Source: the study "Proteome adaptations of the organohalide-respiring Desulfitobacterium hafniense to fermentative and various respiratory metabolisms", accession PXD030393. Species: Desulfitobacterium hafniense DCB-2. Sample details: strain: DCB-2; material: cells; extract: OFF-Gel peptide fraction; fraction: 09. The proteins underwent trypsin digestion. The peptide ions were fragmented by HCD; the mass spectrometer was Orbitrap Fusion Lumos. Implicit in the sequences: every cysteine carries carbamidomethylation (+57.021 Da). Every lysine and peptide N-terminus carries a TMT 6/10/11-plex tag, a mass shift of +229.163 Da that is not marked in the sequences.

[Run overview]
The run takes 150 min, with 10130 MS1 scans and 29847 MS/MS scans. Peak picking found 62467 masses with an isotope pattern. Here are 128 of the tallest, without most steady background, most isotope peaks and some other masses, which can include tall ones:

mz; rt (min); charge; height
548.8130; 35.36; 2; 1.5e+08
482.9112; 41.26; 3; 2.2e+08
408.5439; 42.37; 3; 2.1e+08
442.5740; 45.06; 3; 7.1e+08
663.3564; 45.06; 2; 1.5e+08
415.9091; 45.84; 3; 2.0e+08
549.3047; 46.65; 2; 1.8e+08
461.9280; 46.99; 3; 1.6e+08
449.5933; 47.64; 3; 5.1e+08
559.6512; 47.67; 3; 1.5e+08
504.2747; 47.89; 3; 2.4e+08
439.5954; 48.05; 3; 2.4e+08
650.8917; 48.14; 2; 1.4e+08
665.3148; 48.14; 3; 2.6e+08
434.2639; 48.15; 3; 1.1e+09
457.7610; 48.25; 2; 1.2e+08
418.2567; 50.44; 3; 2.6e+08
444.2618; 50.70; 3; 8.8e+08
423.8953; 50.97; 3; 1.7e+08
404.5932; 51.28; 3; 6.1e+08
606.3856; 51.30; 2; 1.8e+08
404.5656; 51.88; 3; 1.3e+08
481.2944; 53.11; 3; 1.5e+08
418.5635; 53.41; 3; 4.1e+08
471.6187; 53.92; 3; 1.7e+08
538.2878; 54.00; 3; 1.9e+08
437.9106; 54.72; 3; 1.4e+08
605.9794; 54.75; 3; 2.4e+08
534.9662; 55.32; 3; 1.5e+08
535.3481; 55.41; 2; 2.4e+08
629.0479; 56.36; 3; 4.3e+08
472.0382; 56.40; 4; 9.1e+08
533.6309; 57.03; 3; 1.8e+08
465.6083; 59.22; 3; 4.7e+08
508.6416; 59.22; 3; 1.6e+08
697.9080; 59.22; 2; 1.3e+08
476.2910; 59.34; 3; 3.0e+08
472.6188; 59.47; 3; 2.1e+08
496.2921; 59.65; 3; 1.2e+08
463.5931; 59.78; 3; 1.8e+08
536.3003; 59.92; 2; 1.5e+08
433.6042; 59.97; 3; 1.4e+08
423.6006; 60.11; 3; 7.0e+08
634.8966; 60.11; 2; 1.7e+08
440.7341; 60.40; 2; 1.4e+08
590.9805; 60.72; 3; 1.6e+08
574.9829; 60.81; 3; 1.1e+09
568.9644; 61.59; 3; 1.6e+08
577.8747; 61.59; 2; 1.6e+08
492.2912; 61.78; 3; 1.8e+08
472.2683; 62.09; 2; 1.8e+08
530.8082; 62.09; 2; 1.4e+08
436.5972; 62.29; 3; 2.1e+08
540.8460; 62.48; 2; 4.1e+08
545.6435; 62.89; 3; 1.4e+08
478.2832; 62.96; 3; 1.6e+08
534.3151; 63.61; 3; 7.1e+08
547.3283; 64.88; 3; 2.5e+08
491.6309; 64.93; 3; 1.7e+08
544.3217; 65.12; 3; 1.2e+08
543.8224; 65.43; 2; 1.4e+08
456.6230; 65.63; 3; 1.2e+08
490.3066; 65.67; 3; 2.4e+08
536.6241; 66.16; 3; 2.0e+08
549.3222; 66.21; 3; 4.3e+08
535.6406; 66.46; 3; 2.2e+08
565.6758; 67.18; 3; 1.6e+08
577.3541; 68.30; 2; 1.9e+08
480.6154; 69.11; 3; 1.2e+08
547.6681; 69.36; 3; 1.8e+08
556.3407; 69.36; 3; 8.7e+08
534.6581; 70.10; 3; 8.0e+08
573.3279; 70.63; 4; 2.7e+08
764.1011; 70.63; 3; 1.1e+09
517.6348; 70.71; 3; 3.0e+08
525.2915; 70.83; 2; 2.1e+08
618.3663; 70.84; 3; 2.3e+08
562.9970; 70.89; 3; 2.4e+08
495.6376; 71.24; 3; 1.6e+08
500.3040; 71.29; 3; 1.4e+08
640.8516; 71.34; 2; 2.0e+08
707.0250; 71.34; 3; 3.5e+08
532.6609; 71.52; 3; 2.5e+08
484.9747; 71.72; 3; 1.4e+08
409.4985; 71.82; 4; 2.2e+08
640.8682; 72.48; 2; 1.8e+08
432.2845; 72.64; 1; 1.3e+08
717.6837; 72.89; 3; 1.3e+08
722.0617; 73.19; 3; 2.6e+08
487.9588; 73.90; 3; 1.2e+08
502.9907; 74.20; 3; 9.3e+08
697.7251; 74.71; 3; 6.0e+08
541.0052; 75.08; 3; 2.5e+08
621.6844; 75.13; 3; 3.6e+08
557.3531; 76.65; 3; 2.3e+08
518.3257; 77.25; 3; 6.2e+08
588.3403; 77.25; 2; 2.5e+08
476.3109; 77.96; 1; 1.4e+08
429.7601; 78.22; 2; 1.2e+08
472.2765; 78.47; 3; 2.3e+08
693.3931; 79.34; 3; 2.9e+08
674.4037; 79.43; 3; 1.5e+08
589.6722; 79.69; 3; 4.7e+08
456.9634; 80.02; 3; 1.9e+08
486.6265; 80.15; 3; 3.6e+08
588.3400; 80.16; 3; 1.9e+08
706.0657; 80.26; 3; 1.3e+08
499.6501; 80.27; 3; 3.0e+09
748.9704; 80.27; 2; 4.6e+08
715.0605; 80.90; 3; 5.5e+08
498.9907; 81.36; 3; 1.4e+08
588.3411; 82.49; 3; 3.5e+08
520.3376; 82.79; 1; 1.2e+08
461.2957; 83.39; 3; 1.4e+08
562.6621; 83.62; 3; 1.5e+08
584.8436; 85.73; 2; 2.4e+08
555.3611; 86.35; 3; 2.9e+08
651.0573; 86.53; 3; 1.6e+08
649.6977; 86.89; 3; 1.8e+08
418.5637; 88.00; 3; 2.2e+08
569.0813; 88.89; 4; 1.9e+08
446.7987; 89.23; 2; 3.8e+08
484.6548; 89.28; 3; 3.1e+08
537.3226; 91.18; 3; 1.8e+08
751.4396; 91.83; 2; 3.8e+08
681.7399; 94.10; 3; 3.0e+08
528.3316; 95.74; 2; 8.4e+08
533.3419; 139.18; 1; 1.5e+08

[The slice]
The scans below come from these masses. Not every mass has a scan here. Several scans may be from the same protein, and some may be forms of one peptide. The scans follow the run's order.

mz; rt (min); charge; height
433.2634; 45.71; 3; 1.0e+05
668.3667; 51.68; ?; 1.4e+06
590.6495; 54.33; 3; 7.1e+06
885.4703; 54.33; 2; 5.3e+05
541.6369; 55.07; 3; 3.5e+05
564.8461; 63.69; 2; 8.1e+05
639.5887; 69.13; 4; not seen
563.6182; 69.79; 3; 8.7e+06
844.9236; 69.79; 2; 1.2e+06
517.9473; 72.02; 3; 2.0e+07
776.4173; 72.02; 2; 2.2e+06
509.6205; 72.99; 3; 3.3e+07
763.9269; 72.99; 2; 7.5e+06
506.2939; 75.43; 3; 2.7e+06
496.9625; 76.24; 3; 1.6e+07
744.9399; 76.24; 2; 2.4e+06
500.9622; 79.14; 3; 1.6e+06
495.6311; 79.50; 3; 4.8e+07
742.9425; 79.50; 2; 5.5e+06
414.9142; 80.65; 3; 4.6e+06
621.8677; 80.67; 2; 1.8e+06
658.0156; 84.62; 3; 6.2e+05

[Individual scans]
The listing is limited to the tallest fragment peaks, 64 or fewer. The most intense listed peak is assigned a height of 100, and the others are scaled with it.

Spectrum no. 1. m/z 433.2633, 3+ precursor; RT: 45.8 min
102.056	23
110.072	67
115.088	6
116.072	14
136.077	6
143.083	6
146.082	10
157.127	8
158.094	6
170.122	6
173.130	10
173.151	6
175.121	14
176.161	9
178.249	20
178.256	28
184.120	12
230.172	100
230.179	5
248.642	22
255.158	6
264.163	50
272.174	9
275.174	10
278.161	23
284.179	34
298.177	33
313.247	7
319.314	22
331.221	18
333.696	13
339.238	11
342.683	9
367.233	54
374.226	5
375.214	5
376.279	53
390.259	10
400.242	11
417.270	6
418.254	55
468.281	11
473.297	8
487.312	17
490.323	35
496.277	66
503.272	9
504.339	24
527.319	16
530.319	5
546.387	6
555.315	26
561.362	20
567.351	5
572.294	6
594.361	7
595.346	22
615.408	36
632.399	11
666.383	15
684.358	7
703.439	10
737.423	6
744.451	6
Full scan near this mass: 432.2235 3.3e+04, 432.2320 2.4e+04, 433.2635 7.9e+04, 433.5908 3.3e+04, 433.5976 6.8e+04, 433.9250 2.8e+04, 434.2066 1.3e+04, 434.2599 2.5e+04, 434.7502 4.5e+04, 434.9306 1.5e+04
Assignments: [(102.056, "imm E"), (110.072, "imm H"), (184.120, "b1^2+"), (230.172, "tag ion"), (248.642, "b2^2+"), (298.177, "b3^2+"), (333.696, "b4^2+"), (339.238, "a1"), (367.233, "b1"), (376.279, "y1"), (468.281, "a2"), (473.297, "y2-NH3"), (490.323, "y2"), (496.277, "b2"), (561.362, "y3"), (567.351, "a3"), (595.346, "b3"), (632.399, "y4"), (666.383, "b4"), (703.439, "y5"), (737.423, "b5")]
Sequence: HEVAAANK
Conf.: near certain, 99%
Source protein: Methyl-accepting chemotaxis sensory transducer (Dhaf_3774, B8FRN0)

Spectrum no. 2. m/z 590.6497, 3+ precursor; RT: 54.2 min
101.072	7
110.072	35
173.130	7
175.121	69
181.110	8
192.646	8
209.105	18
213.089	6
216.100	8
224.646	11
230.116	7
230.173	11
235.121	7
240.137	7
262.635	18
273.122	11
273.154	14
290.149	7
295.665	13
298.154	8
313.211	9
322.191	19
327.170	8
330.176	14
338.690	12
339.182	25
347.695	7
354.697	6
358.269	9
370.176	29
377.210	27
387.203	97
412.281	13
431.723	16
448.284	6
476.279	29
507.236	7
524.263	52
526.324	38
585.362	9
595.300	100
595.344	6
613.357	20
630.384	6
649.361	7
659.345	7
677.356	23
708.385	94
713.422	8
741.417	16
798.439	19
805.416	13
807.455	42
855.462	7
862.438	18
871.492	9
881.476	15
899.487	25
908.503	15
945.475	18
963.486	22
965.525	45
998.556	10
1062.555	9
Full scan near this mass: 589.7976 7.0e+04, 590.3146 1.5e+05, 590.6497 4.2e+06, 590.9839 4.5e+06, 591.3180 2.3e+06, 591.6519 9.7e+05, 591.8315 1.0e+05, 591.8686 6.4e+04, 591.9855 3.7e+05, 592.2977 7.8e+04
Assignments: [(101.072, "imm Q"), (110.072, "imm H"), (175.121, "y1"), (181.110, "int AH-CO"), (209.105, "int AH"), (213.089, "int PD"), (216.100, "int SQ"), (230.173, "tag ion"), (235.121, "int HP"), (262.635, "y4^2+"), (273.122, "y2-NH3"), (290.149, "y2"), (298.154, "y5^2+"), (322.191, "int IAH"), (354.697, "y6^2+"), (370.176, "y3-NH3"), (377.210, "b1"), (387.203, "y3"), (412.281, "b2-CH4SO"), (448.284, "a2"), (476.279, "b2"), (507.236, "y4-NH3"), (524.263, "y4"), (526.324, "b3-CH4SO"), (595.300, "y5"), (613.357, "b4-CH4SO"), (649.361, "a4"), (659.345, "b4-H2O"), (677.356, "b4"), (708.385, "y6"), (741.417, "b5-CH4SO"), (798.439, "b6-CH4SO"), (805.416, "b5"), (807.455, "y7"), (862.438, "b6"), (899.487, "b7-CH4SO"), (908.503, "y8"), (945.475, "b7-H2O"), (963.486, "b7"), (965.525, "y9"), (998.556, "b8-CH4SO"), (1062.555, "b8")]
Sequence: M(+15.99)VNSQGTVIAHPDR
Conf.: near certain, 99%
Source protein: Methyl-accepting chemotaxis sensory transducer (Dhaf_4543, B8FWP6)

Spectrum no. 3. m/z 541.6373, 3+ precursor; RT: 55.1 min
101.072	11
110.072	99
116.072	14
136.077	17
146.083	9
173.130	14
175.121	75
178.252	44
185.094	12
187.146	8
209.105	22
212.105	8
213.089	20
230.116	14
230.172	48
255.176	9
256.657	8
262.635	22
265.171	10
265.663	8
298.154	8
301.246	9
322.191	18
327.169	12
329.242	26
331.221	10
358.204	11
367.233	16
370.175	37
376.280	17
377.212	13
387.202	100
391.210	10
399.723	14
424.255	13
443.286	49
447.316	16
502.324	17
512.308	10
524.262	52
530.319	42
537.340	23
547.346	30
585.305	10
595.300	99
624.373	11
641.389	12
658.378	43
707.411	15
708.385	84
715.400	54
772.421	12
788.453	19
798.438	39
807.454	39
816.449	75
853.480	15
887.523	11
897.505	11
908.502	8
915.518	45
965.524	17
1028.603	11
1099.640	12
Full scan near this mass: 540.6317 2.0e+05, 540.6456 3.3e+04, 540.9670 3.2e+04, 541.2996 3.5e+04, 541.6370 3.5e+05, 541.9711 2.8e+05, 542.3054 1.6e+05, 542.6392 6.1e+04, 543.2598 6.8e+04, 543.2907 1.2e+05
Against scan 2, the neutral mass is about 147.04 Da lighter. Recurring here: that scan's y4, y4^2+, y5, y5^2+, y6, y7, y8 and y9. Shifted by that mass: that scan's b2 to 329.242 (b1 here), b4 to 530.319 (b3 here), b5 to 658.378 (b4 here), b6 to 715.400 (b5 here), b7 to 816.449 (b6 here).
Assignments: [(101.072, "imm Q"), (110.072, "imm H"), (175.121, "y1"), (185.094, "int PD-CO"), (209.105, "int AH"), (213.089, "int PD"), (230.172, "tag ion"), (262.635, "y4^2+"), (298.154, "y5^2+"), (301.246, "a1"), (322.191, "int IAH"), (329.242, "b1"), (370.175, "y3-NH3"), (387.202, "y3"), (443.286, "b2"), (502.324, "a3"), (512.308, "b3-H2O"), (524.262, "y4"), (530.319, "b3"), (595.300, "y5"), (658.378, "b4"), (708.385, "y6"), (715.400, "b5"), (788.453, "a6"), (798.438, "b6-H2O"), (807.454, "y7"), (816.449, "b6"), (887.523, "a7"), (897.505, "b7-H2O"), (908.502, "y8"), (915.518, "b7"), (965.524, "y9"), (1028.603, "b8"), (1099.640, "b9")]
Sequence: VNSQGTVIAHPDR
Conf.: near certain, 99%
Source protein: Methyl-accepting chemotaxis sensory transducer (Dhaf_4543, B8FWP6)

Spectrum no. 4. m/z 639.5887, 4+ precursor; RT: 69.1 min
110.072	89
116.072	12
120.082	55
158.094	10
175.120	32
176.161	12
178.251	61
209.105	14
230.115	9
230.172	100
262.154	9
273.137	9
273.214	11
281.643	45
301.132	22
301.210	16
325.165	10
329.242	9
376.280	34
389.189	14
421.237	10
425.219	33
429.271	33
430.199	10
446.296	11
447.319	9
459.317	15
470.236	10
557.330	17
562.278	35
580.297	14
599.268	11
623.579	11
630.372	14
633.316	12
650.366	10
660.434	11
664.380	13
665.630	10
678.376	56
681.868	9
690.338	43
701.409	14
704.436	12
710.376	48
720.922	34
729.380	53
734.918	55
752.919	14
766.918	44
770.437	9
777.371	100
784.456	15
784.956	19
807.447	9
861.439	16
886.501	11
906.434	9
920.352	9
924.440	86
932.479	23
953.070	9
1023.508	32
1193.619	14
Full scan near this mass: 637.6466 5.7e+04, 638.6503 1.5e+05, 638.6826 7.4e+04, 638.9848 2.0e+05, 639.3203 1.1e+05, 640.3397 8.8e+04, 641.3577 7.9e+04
Assignments: [(110.072, "imm H"), (120.082, "imm F"), (158.094, "y1-NH3"), (175.120, "y1"), (209.105, "int AH"), (230.172, "tag ion"), (262.154, "y2"), (273.137, "int HY-CO"), (273.214, "a1"), (281.643, "y4^2+"), (301.132, "int HY"), (301.210, "b1"), (389.189, "y7^2+"), (425.219, "y3"), (429.271, "b2"), (557.330, "b3"), (562.278, "y4"), (633.316, "y5"), (681.868, "b8^2+"), (690.338, "y6"), (710.376, "b9^2+"), (729.380, "b5"), (766.918, "b10^2+"), (777.371, "y7"), (807.447, "b11-H2O^2+"), (906.434, "y8-H2O"), (924.440, "y8"), (1023.508, "y9"), (1193.619, "y11")]
Sequence: AQQGDM(+15.99)KEGLVFSGAHYSR
Conf.: near certain, 99%
Source protein: Probable nitronate monooxygenase (Dhaf_3815, B8FRS1)

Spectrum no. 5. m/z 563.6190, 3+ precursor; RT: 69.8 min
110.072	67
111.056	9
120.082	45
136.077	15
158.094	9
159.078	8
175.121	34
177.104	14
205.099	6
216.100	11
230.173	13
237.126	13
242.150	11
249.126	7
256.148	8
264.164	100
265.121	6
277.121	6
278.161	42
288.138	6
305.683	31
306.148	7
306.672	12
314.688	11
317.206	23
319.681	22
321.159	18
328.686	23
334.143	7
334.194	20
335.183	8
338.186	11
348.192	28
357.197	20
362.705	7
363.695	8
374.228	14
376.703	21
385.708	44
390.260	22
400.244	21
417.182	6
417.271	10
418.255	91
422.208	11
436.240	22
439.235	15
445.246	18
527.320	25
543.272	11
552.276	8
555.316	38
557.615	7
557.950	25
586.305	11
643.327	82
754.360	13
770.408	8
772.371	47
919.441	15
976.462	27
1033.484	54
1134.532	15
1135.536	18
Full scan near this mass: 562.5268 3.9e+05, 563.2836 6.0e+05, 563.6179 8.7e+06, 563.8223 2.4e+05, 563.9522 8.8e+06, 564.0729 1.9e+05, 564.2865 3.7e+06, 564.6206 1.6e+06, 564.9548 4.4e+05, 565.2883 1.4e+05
Assignments: [(110.072, "imm H"), (120.082, "imm F"), (136.077, "imm Y"), (158.094, "y1-NH3"), (159.078, "int TG"), (175.121, "y1"), (177.104, "int GF-CO"), (205.099, "int GF"), (216.100, "int TGG"), (230.173, "tag ion"), (237.126, "int TY-CO"), (249.126, "int FT"), (265.121, "int TY"), (277.121, "int FE"), (278.161, "b3^2+"), (288.138, "int GFT-H2O"), (306.148, "int GFT"), (317.206, "b1"), (319.681, "b4-H2O^2+"), (321.159, "y2-NH3"), (328.686, "b4^2+"), (334.143, "int GFE"), (338.186, "y2"), (348.192, "b5-H2O^2+"), (357.197, "b5^2+"), (376.703, "b6-H2O^2+"), (385.708, "b6^2+"), (390.260, "a2"), (400.244, "b2-H2O"), (418.255, "b2"), (422.208, "y3-NH3"), (439.235, "y3"), (527.320, "a3"), (543.272, "b9-H2O^2+"), (552.276, "b9^2+"), (555.316, "b3"), (557.615, "precursor-H2O^3+"), (586.305, "y4"), (643.327, "y5"), (754.360, "y6-H2O"), (770.408, "b6"), (772.371, "y6"), (919.441, "y7"), (976.462, "y8"), (1033.484, "y9"), (1134.532, "y10"), (1135.536, "y10 13C")]
Sequence: STHTGGFEGFTYR
Conf.: near certain, 99%
Source protein: pyridoxal kinase (Dhaf_2653, B8FW67)

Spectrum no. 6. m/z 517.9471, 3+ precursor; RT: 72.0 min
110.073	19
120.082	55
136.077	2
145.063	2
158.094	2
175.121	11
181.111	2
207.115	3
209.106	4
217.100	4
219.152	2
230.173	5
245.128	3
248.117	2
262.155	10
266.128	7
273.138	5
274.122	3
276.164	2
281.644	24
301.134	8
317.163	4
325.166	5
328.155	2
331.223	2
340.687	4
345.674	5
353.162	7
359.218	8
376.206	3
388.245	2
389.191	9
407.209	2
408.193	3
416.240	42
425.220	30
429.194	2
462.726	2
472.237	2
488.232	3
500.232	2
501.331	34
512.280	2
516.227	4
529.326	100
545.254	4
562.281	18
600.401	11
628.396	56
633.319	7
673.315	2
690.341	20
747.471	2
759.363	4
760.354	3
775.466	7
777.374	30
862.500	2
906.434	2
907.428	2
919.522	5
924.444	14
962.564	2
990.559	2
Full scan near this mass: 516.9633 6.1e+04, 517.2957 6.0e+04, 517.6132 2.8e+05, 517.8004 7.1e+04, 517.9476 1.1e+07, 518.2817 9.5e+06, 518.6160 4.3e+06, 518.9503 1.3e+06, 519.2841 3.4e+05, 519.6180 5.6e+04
Compared with scan 4, the neutral mass is about 1003.51 Da lighter. Shared peaks include that scan's y3, y4, y4^2+, y5, y6, y7, y7^2+ and y8.
Assignments: [(110.073, "imm H"), (120.082, "imm F"), (136.077, "imm Y"), (145.063, "int SG"), (158.094, "y1-NH3"), (175.121, "y1"), (181.111, "int AH-CO"), (209.106, "int AH"), (230.173, "tag ion"), (245.128, "y2-NH3"), (262.155, "y2"), (266.128, "int GAH"), (273.138, "int HY-CO"), (281.644, "y4^2+"), (301.134, "int HY"), (317.163, "y5^2+"), (331.223, "a1"), (345.674, "y6^2+"), (353.162, "int SGAH"), (359.218, "b1"), (388.245, "a2"), (389.191, "y7^2+"), (407.209, "y3-H2O"), (408.193, "y3-NH3"), (416.240, "b2"), (425.220, "y3"), (429.194, "int GAHY"), (462.726, "y8^2+"), (501.331, "a3"), (529.326, "b3"), (545.254, "y4-NH3"), (562.281, "y4"), (600.401, "a4"), (628.396, "b4"), (633.319, "y5"), (673.315, "y6-NH3"), (690.341, "y6"), (747.471, "a5"), (759.363, "y7-H2O"), (760.354, "y7-NH3"), (775.466, "b5"), (777.374, "y7"), (862.500, "b6"), (906.434, "y8-H2O"), (919.522, "b7"), (924.444, "y8"), (962.564, "a8"), (990.559, "b8")]
Sequence: EGLVFSGAHYSR
Conf.: near certain, 99%
Source protein: Probable nitronate monooxygenase (Dhaf_3815, B8FRS1)

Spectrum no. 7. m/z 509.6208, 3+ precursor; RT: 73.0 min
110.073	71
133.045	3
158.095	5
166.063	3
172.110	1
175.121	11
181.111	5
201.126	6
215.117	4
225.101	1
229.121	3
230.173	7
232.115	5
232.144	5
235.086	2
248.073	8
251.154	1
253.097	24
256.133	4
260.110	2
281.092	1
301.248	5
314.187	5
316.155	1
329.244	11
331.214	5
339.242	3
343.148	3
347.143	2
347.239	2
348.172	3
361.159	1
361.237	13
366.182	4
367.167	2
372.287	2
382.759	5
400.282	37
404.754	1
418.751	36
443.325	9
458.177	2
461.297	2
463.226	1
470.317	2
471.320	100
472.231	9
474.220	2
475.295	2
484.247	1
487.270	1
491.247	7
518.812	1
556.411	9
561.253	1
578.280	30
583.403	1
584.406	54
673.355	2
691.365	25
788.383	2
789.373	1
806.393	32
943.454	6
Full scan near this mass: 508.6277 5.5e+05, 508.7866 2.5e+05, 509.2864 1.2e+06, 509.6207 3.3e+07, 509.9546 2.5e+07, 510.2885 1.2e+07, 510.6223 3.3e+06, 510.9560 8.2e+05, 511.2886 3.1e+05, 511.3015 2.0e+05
Assignments: [(110.073, "imm H"), (133.045, "imm C(cam)"), (158.095, "y1-NH3"), (175.121, "y1"), (201.126, "int IS"), (215.117, "y2-NH3"), (225.101, "int HD-CO"), (229.121, "int DI"), (230.173, "tag ion"), (232.115, "int CV-CO"), (232.144, "y2"), (248.073, "int SC"), (251.154, "int IH"), (253.097, "int HD"), (260.110, "int CV"), (301.248, "a1"), (314.187, "y3-NH3"), (316.155, "int DIS"), (329.244, "b1"), (331.214, "y3"), (343.148, "int ISC-H2O"), (347.143, "int SCV"), (361.159, "int ISC"), (361.237, "b5^2+"), (366.182, "int IHD"), (372.287, "a2"), (400.282, "b2"), (418.751, "b6^2+"), (443.325, "a3"), (463.226, "y8-H2O^2+"), (471.320, "b3"), (472.231, "y8^2+"), (474.220, "y4-NH3"), (475.295, "b7^2+"), (491.247, "y4"), (518.812, "b8^2+"), (556.411, "a4"), (561.253, "y5-NH3"), (578.280, "y5"), (584.406, "b4"), (673.355, "y6-H2O"), (691.365, "y6"), (788.383, "y7-H2O"), (789.373, "y7-NH3"), (806.393, "y7"), (943.454, "y8")]
Sequence: VAAIHDISCVGR
Conf.: near certain, 99%
Source protein: pyridoxal kinase (Dhaf_2653, B8FW67)

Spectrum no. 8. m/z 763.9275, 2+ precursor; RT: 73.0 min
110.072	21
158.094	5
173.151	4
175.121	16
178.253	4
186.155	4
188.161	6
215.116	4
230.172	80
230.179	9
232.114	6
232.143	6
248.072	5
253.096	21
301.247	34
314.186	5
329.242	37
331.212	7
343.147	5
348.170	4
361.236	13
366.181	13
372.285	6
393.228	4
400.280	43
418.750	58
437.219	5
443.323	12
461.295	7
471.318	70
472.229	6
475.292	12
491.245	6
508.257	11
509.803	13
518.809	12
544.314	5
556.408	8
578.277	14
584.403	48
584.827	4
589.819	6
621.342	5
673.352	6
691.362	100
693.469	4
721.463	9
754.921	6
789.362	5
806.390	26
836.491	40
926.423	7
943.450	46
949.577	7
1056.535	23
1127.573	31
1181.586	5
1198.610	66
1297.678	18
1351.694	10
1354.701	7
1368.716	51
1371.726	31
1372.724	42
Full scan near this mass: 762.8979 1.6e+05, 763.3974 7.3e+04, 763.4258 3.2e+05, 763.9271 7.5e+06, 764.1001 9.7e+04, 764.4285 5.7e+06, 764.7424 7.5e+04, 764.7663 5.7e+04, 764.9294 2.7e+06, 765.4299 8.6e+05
The same neutral mass as scan 7, in a different charge state and at about the same time. Shared peaks include scan 7's y2, y3, y4, y5, y6, y7, y8 and y8^2+.
Assignments: [(110.072, "imm H"), (158.094, "y1-NH3"), (175.121, "y1"), (215.116, "y2-NH3"), (230.172, "tag ion"), (232.143, "y2"), (248.072, "int SC"), (253.096, "int HD"), (301.247, "a1"), (314.186, "y3-NH3"), (329.242, "b1"), (331.212, "y3"), (366.181, "int IHD"), (372.285, "a2"), (393.228, "int AAIH"), (400.280, "b2"), (418.750, "b6^2+"), (437.219, "int AIHD"), (443.323, "a3"), (471.318, "b3"), (472.229, "y8^2+"), (475.292, "b7^2+"), (491.245, "y4"), (509.803, "b8-H2O^2+"), (518.809, "b8^2+"), (556.408, "a4"), (578.277, "y5"), (584.403, "b4"), (589.819, "b9-H2O^2+"), (673.352, "y6-H2O"), (691.362, "y6"), (693.469, "a5"), (721.463, "b5"), (754.921, "precursor-H2O^2+"), (789.362, "y7-NH3"), (806.390, "y7"), (836.491, "b6"), (926.423, "y8-NH3"), (943.450, "y8"), (949.577, "b7"), (1056.535, "y9"), (1127.573, "y10"), (1181.586, "y11-NH3"), (1198.610, "y11")]
Sequence: VAAIHDISCVGR
Conf.: near certain, 99%
Source protein: pyridoxal kinase (Dhaf_2653, B8FW67)

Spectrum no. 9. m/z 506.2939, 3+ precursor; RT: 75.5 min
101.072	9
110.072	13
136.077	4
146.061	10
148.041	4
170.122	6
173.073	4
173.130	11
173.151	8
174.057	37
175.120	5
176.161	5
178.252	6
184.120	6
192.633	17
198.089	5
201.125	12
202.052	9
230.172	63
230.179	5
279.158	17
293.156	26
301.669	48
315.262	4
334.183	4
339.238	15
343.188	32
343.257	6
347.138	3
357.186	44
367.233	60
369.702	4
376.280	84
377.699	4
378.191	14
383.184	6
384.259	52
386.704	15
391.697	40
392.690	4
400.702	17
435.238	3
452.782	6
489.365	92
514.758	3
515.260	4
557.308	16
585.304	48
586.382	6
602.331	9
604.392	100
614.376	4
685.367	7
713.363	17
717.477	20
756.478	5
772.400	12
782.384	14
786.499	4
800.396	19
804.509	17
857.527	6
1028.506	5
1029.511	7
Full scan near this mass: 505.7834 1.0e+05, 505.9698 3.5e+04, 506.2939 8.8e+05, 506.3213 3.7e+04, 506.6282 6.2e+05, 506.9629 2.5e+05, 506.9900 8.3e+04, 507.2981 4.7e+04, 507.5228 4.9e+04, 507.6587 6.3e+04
Assignments: [(101.072, "imm Q"), (110.072, "imm H"), (173.130, "int SL-CO"), (184.120, "b1^2+"), (201.125, "int SL"), (230.172, "tag ion"), (293.156, "b2^2+"), (339.238, "a1"), (347.138, "int W(+31.99)Q"), (357.186, "b3^2+"), (367.233, "b1"), (376.280, "y1"), (391.697, "b4-H2O^2+"), (400.702, "b4^2+"), (489.365, "y2"), (514.758, "b6^2+"), (515.260, "b6^2+ 13C"), (557.308, "a2"), (585.304, "b2"), (586.382, "y3-H2O"), (604.392, "y3"), (685.367, "a3"), (713.363, "b3"), (717.477, "y4"), (772.400, "a4"), (782.384, "b4-H2O"), (786.499, "y5-H2O"), (800.396, "b4"), (804.509, "y5"), (1028.506, "b6")]
Sequence: HW(+31.99)QSLDLK
Conf.: very likely, 90%
Source protein: pyridoxal kinase (Dhaf_2653, B8FW67)

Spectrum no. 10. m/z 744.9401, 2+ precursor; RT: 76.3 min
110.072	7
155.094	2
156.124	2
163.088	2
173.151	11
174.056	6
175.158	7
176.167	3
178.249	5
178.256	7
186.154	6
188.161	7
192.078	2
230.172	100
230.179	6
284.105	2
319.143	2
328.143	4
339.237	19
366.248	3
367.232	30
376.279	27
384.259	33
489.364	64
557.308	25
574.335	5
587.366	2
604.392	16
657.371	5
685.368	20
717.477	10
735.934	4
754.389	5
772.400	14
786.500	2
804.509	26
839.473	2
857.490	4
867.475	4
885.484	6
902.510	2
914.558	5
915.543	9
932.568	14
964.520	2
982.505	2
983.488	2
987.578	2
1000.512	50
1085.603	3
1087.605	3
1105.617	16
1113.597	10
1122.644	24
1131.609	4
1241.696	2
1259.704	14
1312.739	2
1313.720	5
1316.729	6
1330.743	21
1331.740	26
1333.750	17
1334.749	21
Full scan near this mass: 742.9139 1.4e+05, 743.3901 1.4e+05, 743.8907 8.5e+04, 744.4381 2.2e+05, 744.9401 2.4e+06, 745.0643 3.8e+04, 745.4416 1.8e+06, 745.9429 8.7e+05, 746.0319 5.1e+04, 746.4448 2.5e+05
Relative to scan 9, the neutral mass is about 27.99 Da lighter. Shared peaks include that scan's b1, y1, y2, y3, y4 and y5. Moved by the same mass: scan 9's b2 to 557.308, b3 to 685.368, b4 to 772.400, b6 to 1000.512.
Assignments: [(110.072, "imm H"), (230.172, "tag ion"), (319.143, "int W(+3.99)Q"), (339.237, "a1"), (367.232, "b1"), (376.279, "y1"), (489.364, "y2"), (557.308, "b2"), (587.366, "y3-NH3"), (604.392, "y3"), (657.371, "a3"), (685.368, "b3"), (717.477, "y4"), (735.934, "precursor-H2O^2+"), (754.389, "b4-H2O"), (772.400, "b4"), (786.500, "y5-H2O"), (804.509, "y5"), (857.490, "a5"), (867.475, "b5-H2O"), (885.484, "b5"), (914.558, "y6-H2O"), (915.543, "y6-NH3"), (932.568, "y6"), (982.505, "b6-H2O"), (983.488, "b6-NH3"), (1000.512, "b6"), (1085.603, "a7"), (1105.617, "y7-NH3"), (1113.597, "b7"), (1122.644, "y7")]
Sequence: HW(+3.99)QSLDLK
Conf.: very likely, 90%
Source protein: pyridoxal kinase (Dhaf_2653, B8FW67)

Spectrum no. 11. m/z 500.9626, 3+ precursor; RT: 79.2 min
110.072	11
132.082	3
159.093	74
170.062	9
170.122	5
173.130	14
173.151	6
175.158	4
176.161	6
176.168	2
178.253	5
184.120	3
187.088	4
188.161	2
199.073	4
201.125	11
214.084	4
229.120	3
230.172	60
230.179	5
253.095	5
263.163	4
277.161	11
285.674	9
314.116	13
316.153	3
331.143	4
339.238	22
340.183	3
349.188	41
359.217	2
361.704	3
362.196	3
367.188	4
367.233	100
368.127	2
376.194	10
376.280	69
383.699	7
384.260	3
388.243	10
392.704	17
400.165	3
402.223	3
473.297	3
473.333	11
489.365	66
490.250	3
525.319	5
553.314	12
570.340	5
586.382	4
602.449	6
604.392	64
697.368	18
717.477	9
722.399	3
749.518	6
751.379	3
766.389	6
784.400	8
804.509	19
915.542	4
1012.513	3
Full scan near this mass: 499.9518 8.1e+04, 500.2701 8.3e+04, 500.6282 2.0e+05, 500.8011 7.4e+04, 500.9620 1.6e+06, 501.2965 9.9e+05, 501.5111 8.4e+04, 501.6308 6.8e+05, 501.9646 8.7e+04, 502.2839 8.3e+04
Assignments: nothing assigned
Sequence: no peptide assigned

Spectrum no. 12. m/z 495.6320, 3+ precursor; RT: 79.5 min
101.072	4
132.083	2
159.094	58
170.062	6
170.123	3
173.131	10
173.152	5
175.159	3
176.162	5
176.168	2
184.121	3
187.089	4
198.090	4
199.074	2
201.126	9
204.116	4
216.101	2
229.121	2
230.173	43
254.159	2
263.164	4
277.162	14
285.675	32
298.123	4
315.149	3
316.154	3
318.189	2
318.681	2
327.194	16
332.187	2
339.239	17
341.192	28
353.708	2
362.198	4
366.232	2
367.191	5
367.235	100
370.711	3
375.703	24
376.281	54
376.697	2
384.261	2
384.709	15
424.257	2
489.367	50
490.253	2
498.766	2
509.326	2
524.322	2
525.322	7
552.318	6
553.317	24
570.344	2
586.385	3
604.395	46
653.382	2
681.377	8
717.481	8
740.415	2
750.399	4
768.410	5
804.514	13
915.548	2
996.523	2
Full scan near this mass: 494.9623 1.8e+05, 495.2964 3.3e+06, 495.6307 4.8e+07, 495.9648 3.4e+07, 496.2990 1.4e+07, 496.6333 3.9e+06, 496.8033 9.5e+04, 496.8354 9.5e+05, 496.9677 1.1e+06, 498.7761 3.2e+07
Compared with scan 10, the neutral mass is about 3.99 Da lighter. Shared peaks include that scan's b1, y1, y2, y3, y4 and y5. Moved by the same mass: scan 10's b2 to 553.317, b3 to 681.377, b4 to 768.410, b6 to 996.523.
Assignments: [(101.072, "imm Q"), (159.094, "imm W"), (173.131, "int SL-CO"), (184.121, "b1^2+"), (198.090, "int QS-H2O"), (201.126, "int SL"), (216.101, "int QS"), (229.121, "int LD"), (230.173, "tag ion"), (277.162, "b2^2+"), (315.149, "int WQ"), (316.154, "int SLD"), (332.187, "b3-H2O^2+"), (339.239, "a1"), (341.192, "b3^2+"), (367.235, "b1"), (375.703, "b4-H2O^2+"), (376.281, "y1"), (384.709, "b4^2+"), (489.367, "y2"), (490.253, "b6-NH3^2+"), (498.766, "b6^2+"), (525.322, "a2"), (553.317, "b2"), (586.385, "y3-H2O"), (604.395, "y3"), (653.382, "a3"), (681.377, "b3"), (717.481, "y4"), (740.415, "a4"), (750.399, "b4-H2O"), (768.410, "b4"), (804.514, "y5"), (915.548, "y6-NH3"), (996.523, "b6")]
Sequence: HWQSLDLK
Conf.: near certain, 99%
Source protein: pyridoxal kinase (Dhaf_2653, B8FW67)

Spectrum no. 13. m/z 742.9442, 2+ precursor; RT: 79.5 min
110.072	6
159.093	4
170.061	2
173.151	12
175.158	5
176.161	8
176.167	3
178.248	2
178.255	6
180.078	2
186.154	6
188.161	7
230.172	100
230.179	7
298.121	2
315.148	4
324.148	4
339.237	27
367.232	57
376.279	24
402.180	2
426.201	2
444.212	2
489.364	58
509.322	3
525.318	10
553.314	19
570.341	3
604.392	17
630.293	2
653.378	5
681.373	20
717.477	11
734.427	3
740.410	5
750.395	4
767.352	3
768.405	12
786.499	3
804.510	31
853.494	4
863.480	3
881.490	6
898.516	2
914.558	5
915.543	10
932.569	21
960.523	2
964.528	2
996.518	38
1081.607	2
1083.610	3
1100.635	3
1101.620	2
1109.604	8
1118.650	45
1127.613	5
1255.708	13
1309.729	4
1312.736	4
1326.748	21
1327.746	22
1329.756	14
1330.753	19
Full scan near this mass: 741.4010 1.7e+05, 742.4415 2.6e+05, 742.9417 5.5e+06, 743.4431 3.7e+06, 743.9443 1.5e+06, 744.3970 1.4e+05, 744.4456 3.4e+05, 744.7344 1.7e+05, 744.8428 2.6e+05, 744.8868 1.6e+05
The same neutral mass as scan 12, in a different charge state and at about the same time. The peaks in common include scan 12's b3, b4, b6, y1, y2, y3, y4 and y5.
Assignments: [(110.072, "imm H"), (159.093, "imm W"), (230.172, "tag ion"), (315.148, "int WQ"), (339.237, "a1"), (367.232, "b1"), (376.279, "y1"), (402.180, "int WQS"), (444.212, "int QSLD"), (489.364, "y2"), (525.318, "a2"), (553.314, "b2"), (604.392, "y3"), (653.378, "a3"), (681.373, "b3"), (717.477, "y4"), (734.427, "precursor-NH3^2+"), (740.410, "a4"), (750.395, "b4-H2O"), (768.405, "b4"), (786.499, "y5-H2O"), (804.510, "y5"), (853.494, "a5"), (863.480, "b5-H2O"), (881.490, "b5"), (914.558, "y6-H2O"), (915.543, "y6-NH3"), (932.569, "y6"), (996.518, "b6"), (1081.607, "a7"), (1100.635, "y7-H2O"), (1101.620, "y7-NH3"), (1109.604, "b7"), (1118.650, "y7")]
Sequence: HWQSLDLK
Conf.: near certain, 99%
Source protein: pyridoxal kinase (Dhaf_2653, B8FW67)

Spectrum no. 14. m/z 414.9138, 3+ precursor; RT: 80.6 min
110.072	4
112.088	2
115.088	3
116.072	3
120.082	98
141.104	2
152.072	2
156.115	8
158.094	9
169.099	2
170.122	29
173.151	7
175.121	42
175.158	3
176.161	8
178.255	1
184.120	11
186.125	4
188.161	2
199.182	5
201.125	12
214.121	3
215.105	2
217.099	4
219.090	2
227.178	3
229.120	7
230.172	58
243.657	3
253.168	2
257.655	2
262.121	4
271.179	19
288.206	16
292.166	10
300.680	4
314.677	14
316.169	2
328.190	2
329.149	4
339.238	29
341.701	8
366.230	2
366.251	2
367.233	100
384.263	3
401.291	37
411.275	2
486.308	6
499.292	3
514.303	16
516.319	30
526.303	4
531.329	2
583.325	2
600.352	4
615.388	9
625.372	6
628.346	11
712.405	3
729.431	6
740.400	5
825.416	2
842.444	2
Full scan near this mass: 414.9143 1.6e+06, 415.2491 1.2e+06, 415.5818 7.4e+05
Assignments: [(110.072, "imm H"), (112.088, "imm R-NH3"), (120.082, "imm F"), (158.094, "y1-NH3"), (175.121, "y1"), (184.120, "b1^2+"), (186.125, "int NV-CO"), (199.182, "int IL-CO"), (201.125, "int DI-CO"), (214.121, "int NV"), (215.105, "int VD"), (227.178, "int IL"), (229.120, "int DI"), (230.172, "tag ion"), (257.655, "b2^2+"), (262.121, "int FN"), (271.179, "y2-NH3"), (288.206, "y2"), (314.677, "b3^2+"), (328.190, "int VDI"), (329.149, "int NVD"), (339.238, "a1"), (367.233, "b1"), (384.263, "y3-NH3"), (401.291, "y3"), (486.308, "a2"), (499.292, "y4-NH3"), (514.303, "b2"), (516.319, "y4"), (600.352, "a3"), (615.388, "y5"), (628.346, "b3"), (712.405, "y6-NH3"), (729.431, "y6"), (825.416, "b5-NH3"), (842.444, "b5")]
Sequence: HFNVDILR
Conf.: near certain, 99%
Source protein: PHP domain protein (Dhaf_3099, B8G061)

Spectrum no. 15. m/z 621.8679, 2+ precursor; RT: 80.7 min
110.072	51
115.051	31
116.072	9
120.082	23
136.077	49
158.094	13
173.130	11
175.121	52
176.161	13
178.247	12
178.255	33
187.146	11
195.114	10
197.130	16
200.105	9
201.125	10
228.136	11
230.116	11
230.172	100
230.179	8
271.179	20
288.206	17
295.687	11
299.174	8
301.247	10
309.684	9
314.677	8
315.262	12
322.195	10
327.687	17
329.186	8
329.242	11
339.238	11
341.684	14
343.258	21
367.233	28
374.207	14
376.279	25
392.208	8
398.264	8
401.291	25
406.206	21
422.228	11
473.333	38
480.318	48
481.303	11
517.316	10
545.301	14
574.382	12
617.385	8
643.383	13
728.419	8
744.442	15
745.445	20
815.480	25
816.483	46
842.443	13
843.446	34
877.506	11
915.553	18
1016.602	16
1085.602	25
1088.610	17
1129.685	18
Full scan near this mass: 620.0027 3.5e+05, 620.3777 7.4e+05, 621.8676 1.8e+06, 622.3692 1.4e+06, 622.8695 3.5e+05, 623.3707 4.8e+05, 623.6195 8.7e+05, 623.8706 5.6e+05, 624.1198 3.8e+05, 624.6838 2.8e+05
Same neutral mass as scan 14, at another charge and at about the same time. Recurring here: scan 14's b1, b5, y1, y2 and y3.
Assignments: [(110.072, "imm H"), (120.082, "imm F"), (158.094, "y1-NH3"), (175.121, "y1"), (230.172, "tag ion"), (271.179, "y2-NH3"), (288.206, "y2"), (339.238, "a1"), (367.233, "b1"), (401.291, "y3"), (842.443, "b5")]
Sequence: HFNVDILR
Conf.: very likely, 95%
Source protein: PHP domain protein (Dhaf_3099, B8G061)

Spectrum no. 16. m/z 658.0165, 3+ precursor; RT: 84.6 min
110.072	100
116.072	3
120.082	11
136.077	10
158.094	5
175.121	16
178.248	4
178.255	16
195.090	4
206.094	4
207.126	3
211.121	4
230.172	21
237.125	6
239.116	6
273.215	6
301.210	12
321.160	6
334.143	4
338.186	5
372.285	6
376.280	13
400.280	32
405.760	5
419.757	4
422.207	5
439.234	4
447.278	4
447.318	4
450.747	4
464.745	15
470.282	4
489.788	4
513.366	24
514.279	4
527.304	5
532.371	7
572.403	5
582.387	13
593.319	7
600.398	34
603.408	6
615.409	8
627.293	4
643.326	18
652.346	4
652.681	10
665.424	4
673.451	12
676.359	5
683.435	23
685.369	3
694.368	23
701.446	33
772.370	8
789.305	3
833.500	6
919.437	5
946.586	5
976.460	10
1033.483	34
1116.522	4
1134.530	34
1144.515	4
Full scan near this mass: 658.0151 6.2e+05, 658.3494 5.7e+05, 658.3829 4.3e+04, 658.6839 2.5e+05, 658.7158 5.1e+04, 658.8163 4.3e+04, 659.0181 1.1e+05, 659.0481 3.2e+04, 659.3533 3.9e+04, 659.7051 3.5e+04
Against scan 5, this peptide measures about 283.19 Da heavier. The peaks in common include scan 5's y2, y3, y5, y6, y7, y8, y9 and y10. Shifted by that mass, divided by the ion's charge: that scan's b1 to 600.398 (b4 here), b2 to 701.446 (b5 here), b3^2+ to 419.757 (b6^2+ here), b4^2+ to 470.282 (b7^2+ here), b6^2+ to 527.304 (b9^2+ here).
Assignments: [(110.072, "imm H"), (120.082, "imm F"), (136.077, "imm Y"), (158.094, "y1-NH3"), (175.121, "y1"), (211.121, "int TH-CO"), (230.172, "tag ion"), (239.116, "int TH"), (273.215, "a1"), (301.210, "b1"), (321.160, "y2-NH3"), (334.143, "int GFE"), (338.186, "y2"), (372.285, "a2"), (400.280, "b2"), (419.757, "b6^2+"), (422.207, "y3-NH3"), (439.234, "y3"), (470.282, "b7^2+"), (489.788, "b8-H2O^2+"), (513.366, "b3"), (527.304, "b9^2+"), (572.403, "a4"), (582.387, "b4-H2O"), (600.398, "b4"), (627.293, "y11-H2O^2+"), (643.326, "y5"), (652.346, "precursor-NH3^3+"), (673.451, "a5"), (683.435, "b5-H2O"), (701.446, "b5"), (772.370, "y6"), (919.437, "y7"), (976.460, "y8"), (1033.483, "y9"), (1116.522, "y10-H2O"), (1134.530, "y10")]
Sequence: AVLSTHTGGFEGFTYR
Conf.: near certain, 99%
Source protein: pyridoxal kinase (Dhaf_2653, B8FW67)

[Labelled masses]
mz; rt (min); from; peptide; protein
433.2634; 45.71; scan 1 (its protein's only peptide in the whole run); HEVAAANK; Methyl-accepting chemotaxis sensory transducer (B8FRN0) (rests on one peptide)
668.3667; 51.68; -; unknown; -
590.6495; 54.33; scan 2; M(+15.99)VNSQGTVIAHPDR; Methyl-accepting chemotaxis sensory transducer (B8FWP6)
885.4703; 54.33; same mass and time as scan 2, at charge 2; M(+15.99)VNSQGTVIAHPDR; Methyl-accepting chemotaxis sensory transducer (B8FWP6)
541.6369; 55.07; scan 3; VNSQGTVIAHPDR; Methyl-accepting chemotaxis sensory transducer (B8FWP6)
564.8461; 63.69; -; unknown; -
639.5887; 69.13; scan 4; AQQGDM(+15.99)KEGLVFSGAHYSR; Probable nitronate monooxygenase (B8FRS1)
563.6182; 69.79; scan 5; STHTGGFEGFTYR; pyridoxal kinase (B8FW67)
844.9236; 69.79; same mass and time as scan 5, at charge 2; STHTGGFEGFTYR; pyridoxal kinase (B8FW67)
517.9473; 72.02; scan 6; EGLVFSGAHYSR; Probable nitronate monooxygenase (B8FRS1)
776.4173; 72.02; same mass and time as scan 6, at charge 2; EGLVFSGAHYSR; Probable nitronate monooxygenase (B8FRS1)
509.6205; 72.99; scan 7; VAAIHDISCVGR; pyridoxal kinase (B8FW67)
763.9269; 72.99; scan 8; VAAIHDISCVGR; pyridoxal kinase (B8FW67)
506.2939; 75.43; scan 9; HW(+31.99)QSLDLK; pyridoxal kinase (B8FW67)
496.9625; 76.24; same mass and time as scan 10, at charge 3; HW(+3.99)QSLDLK; pyridoxal kinase (B8FW67)
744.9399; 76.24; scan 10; HW(+3.99)QSLDLK; pyridoxal kinase (B8FW67)
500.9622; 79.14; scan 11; unknown; -
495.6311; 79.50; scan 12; HWQSLDLK; pyridoxal kinase (B8FW67)
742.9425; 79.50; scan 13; HWQSLDLK; pyridoxal kinase (B8FW67)
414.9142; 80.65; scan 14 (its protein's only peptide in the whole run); HFNVDILR; PHP domain protein (B8G061) (rests on one peptide)
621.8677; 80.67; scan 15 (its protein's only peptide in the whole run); HFNVDILR; PHP domain protein (B8G061) (rests on one peptide)
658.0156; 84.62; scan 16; AVLSTHTGGFEGFTYR; pyridoxal kinase (B8FW67)

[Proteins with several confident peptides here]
- Scans 2 and 3: 2 peptides of Methyl-accepting chemotaxis sensory transducer (Dhaf_4543, B8FWP6). These scans cover residues 190-203 of its 663 residues.
- Scans 4 and 6: 2 peptides of Probable nitronate monooxygenase (Dhaf_3815, B8FRS1). These scans cover residues 275-293 of its 314 residues.
- Scans 5, 7, 8, 9, 10, 12, 13 and 16: 4 peptides of pyridoxal kinase (Dhaf_2653, B8FW67). These scans cover residues 7-18, 41-56 and 68-75 of its 284 residues.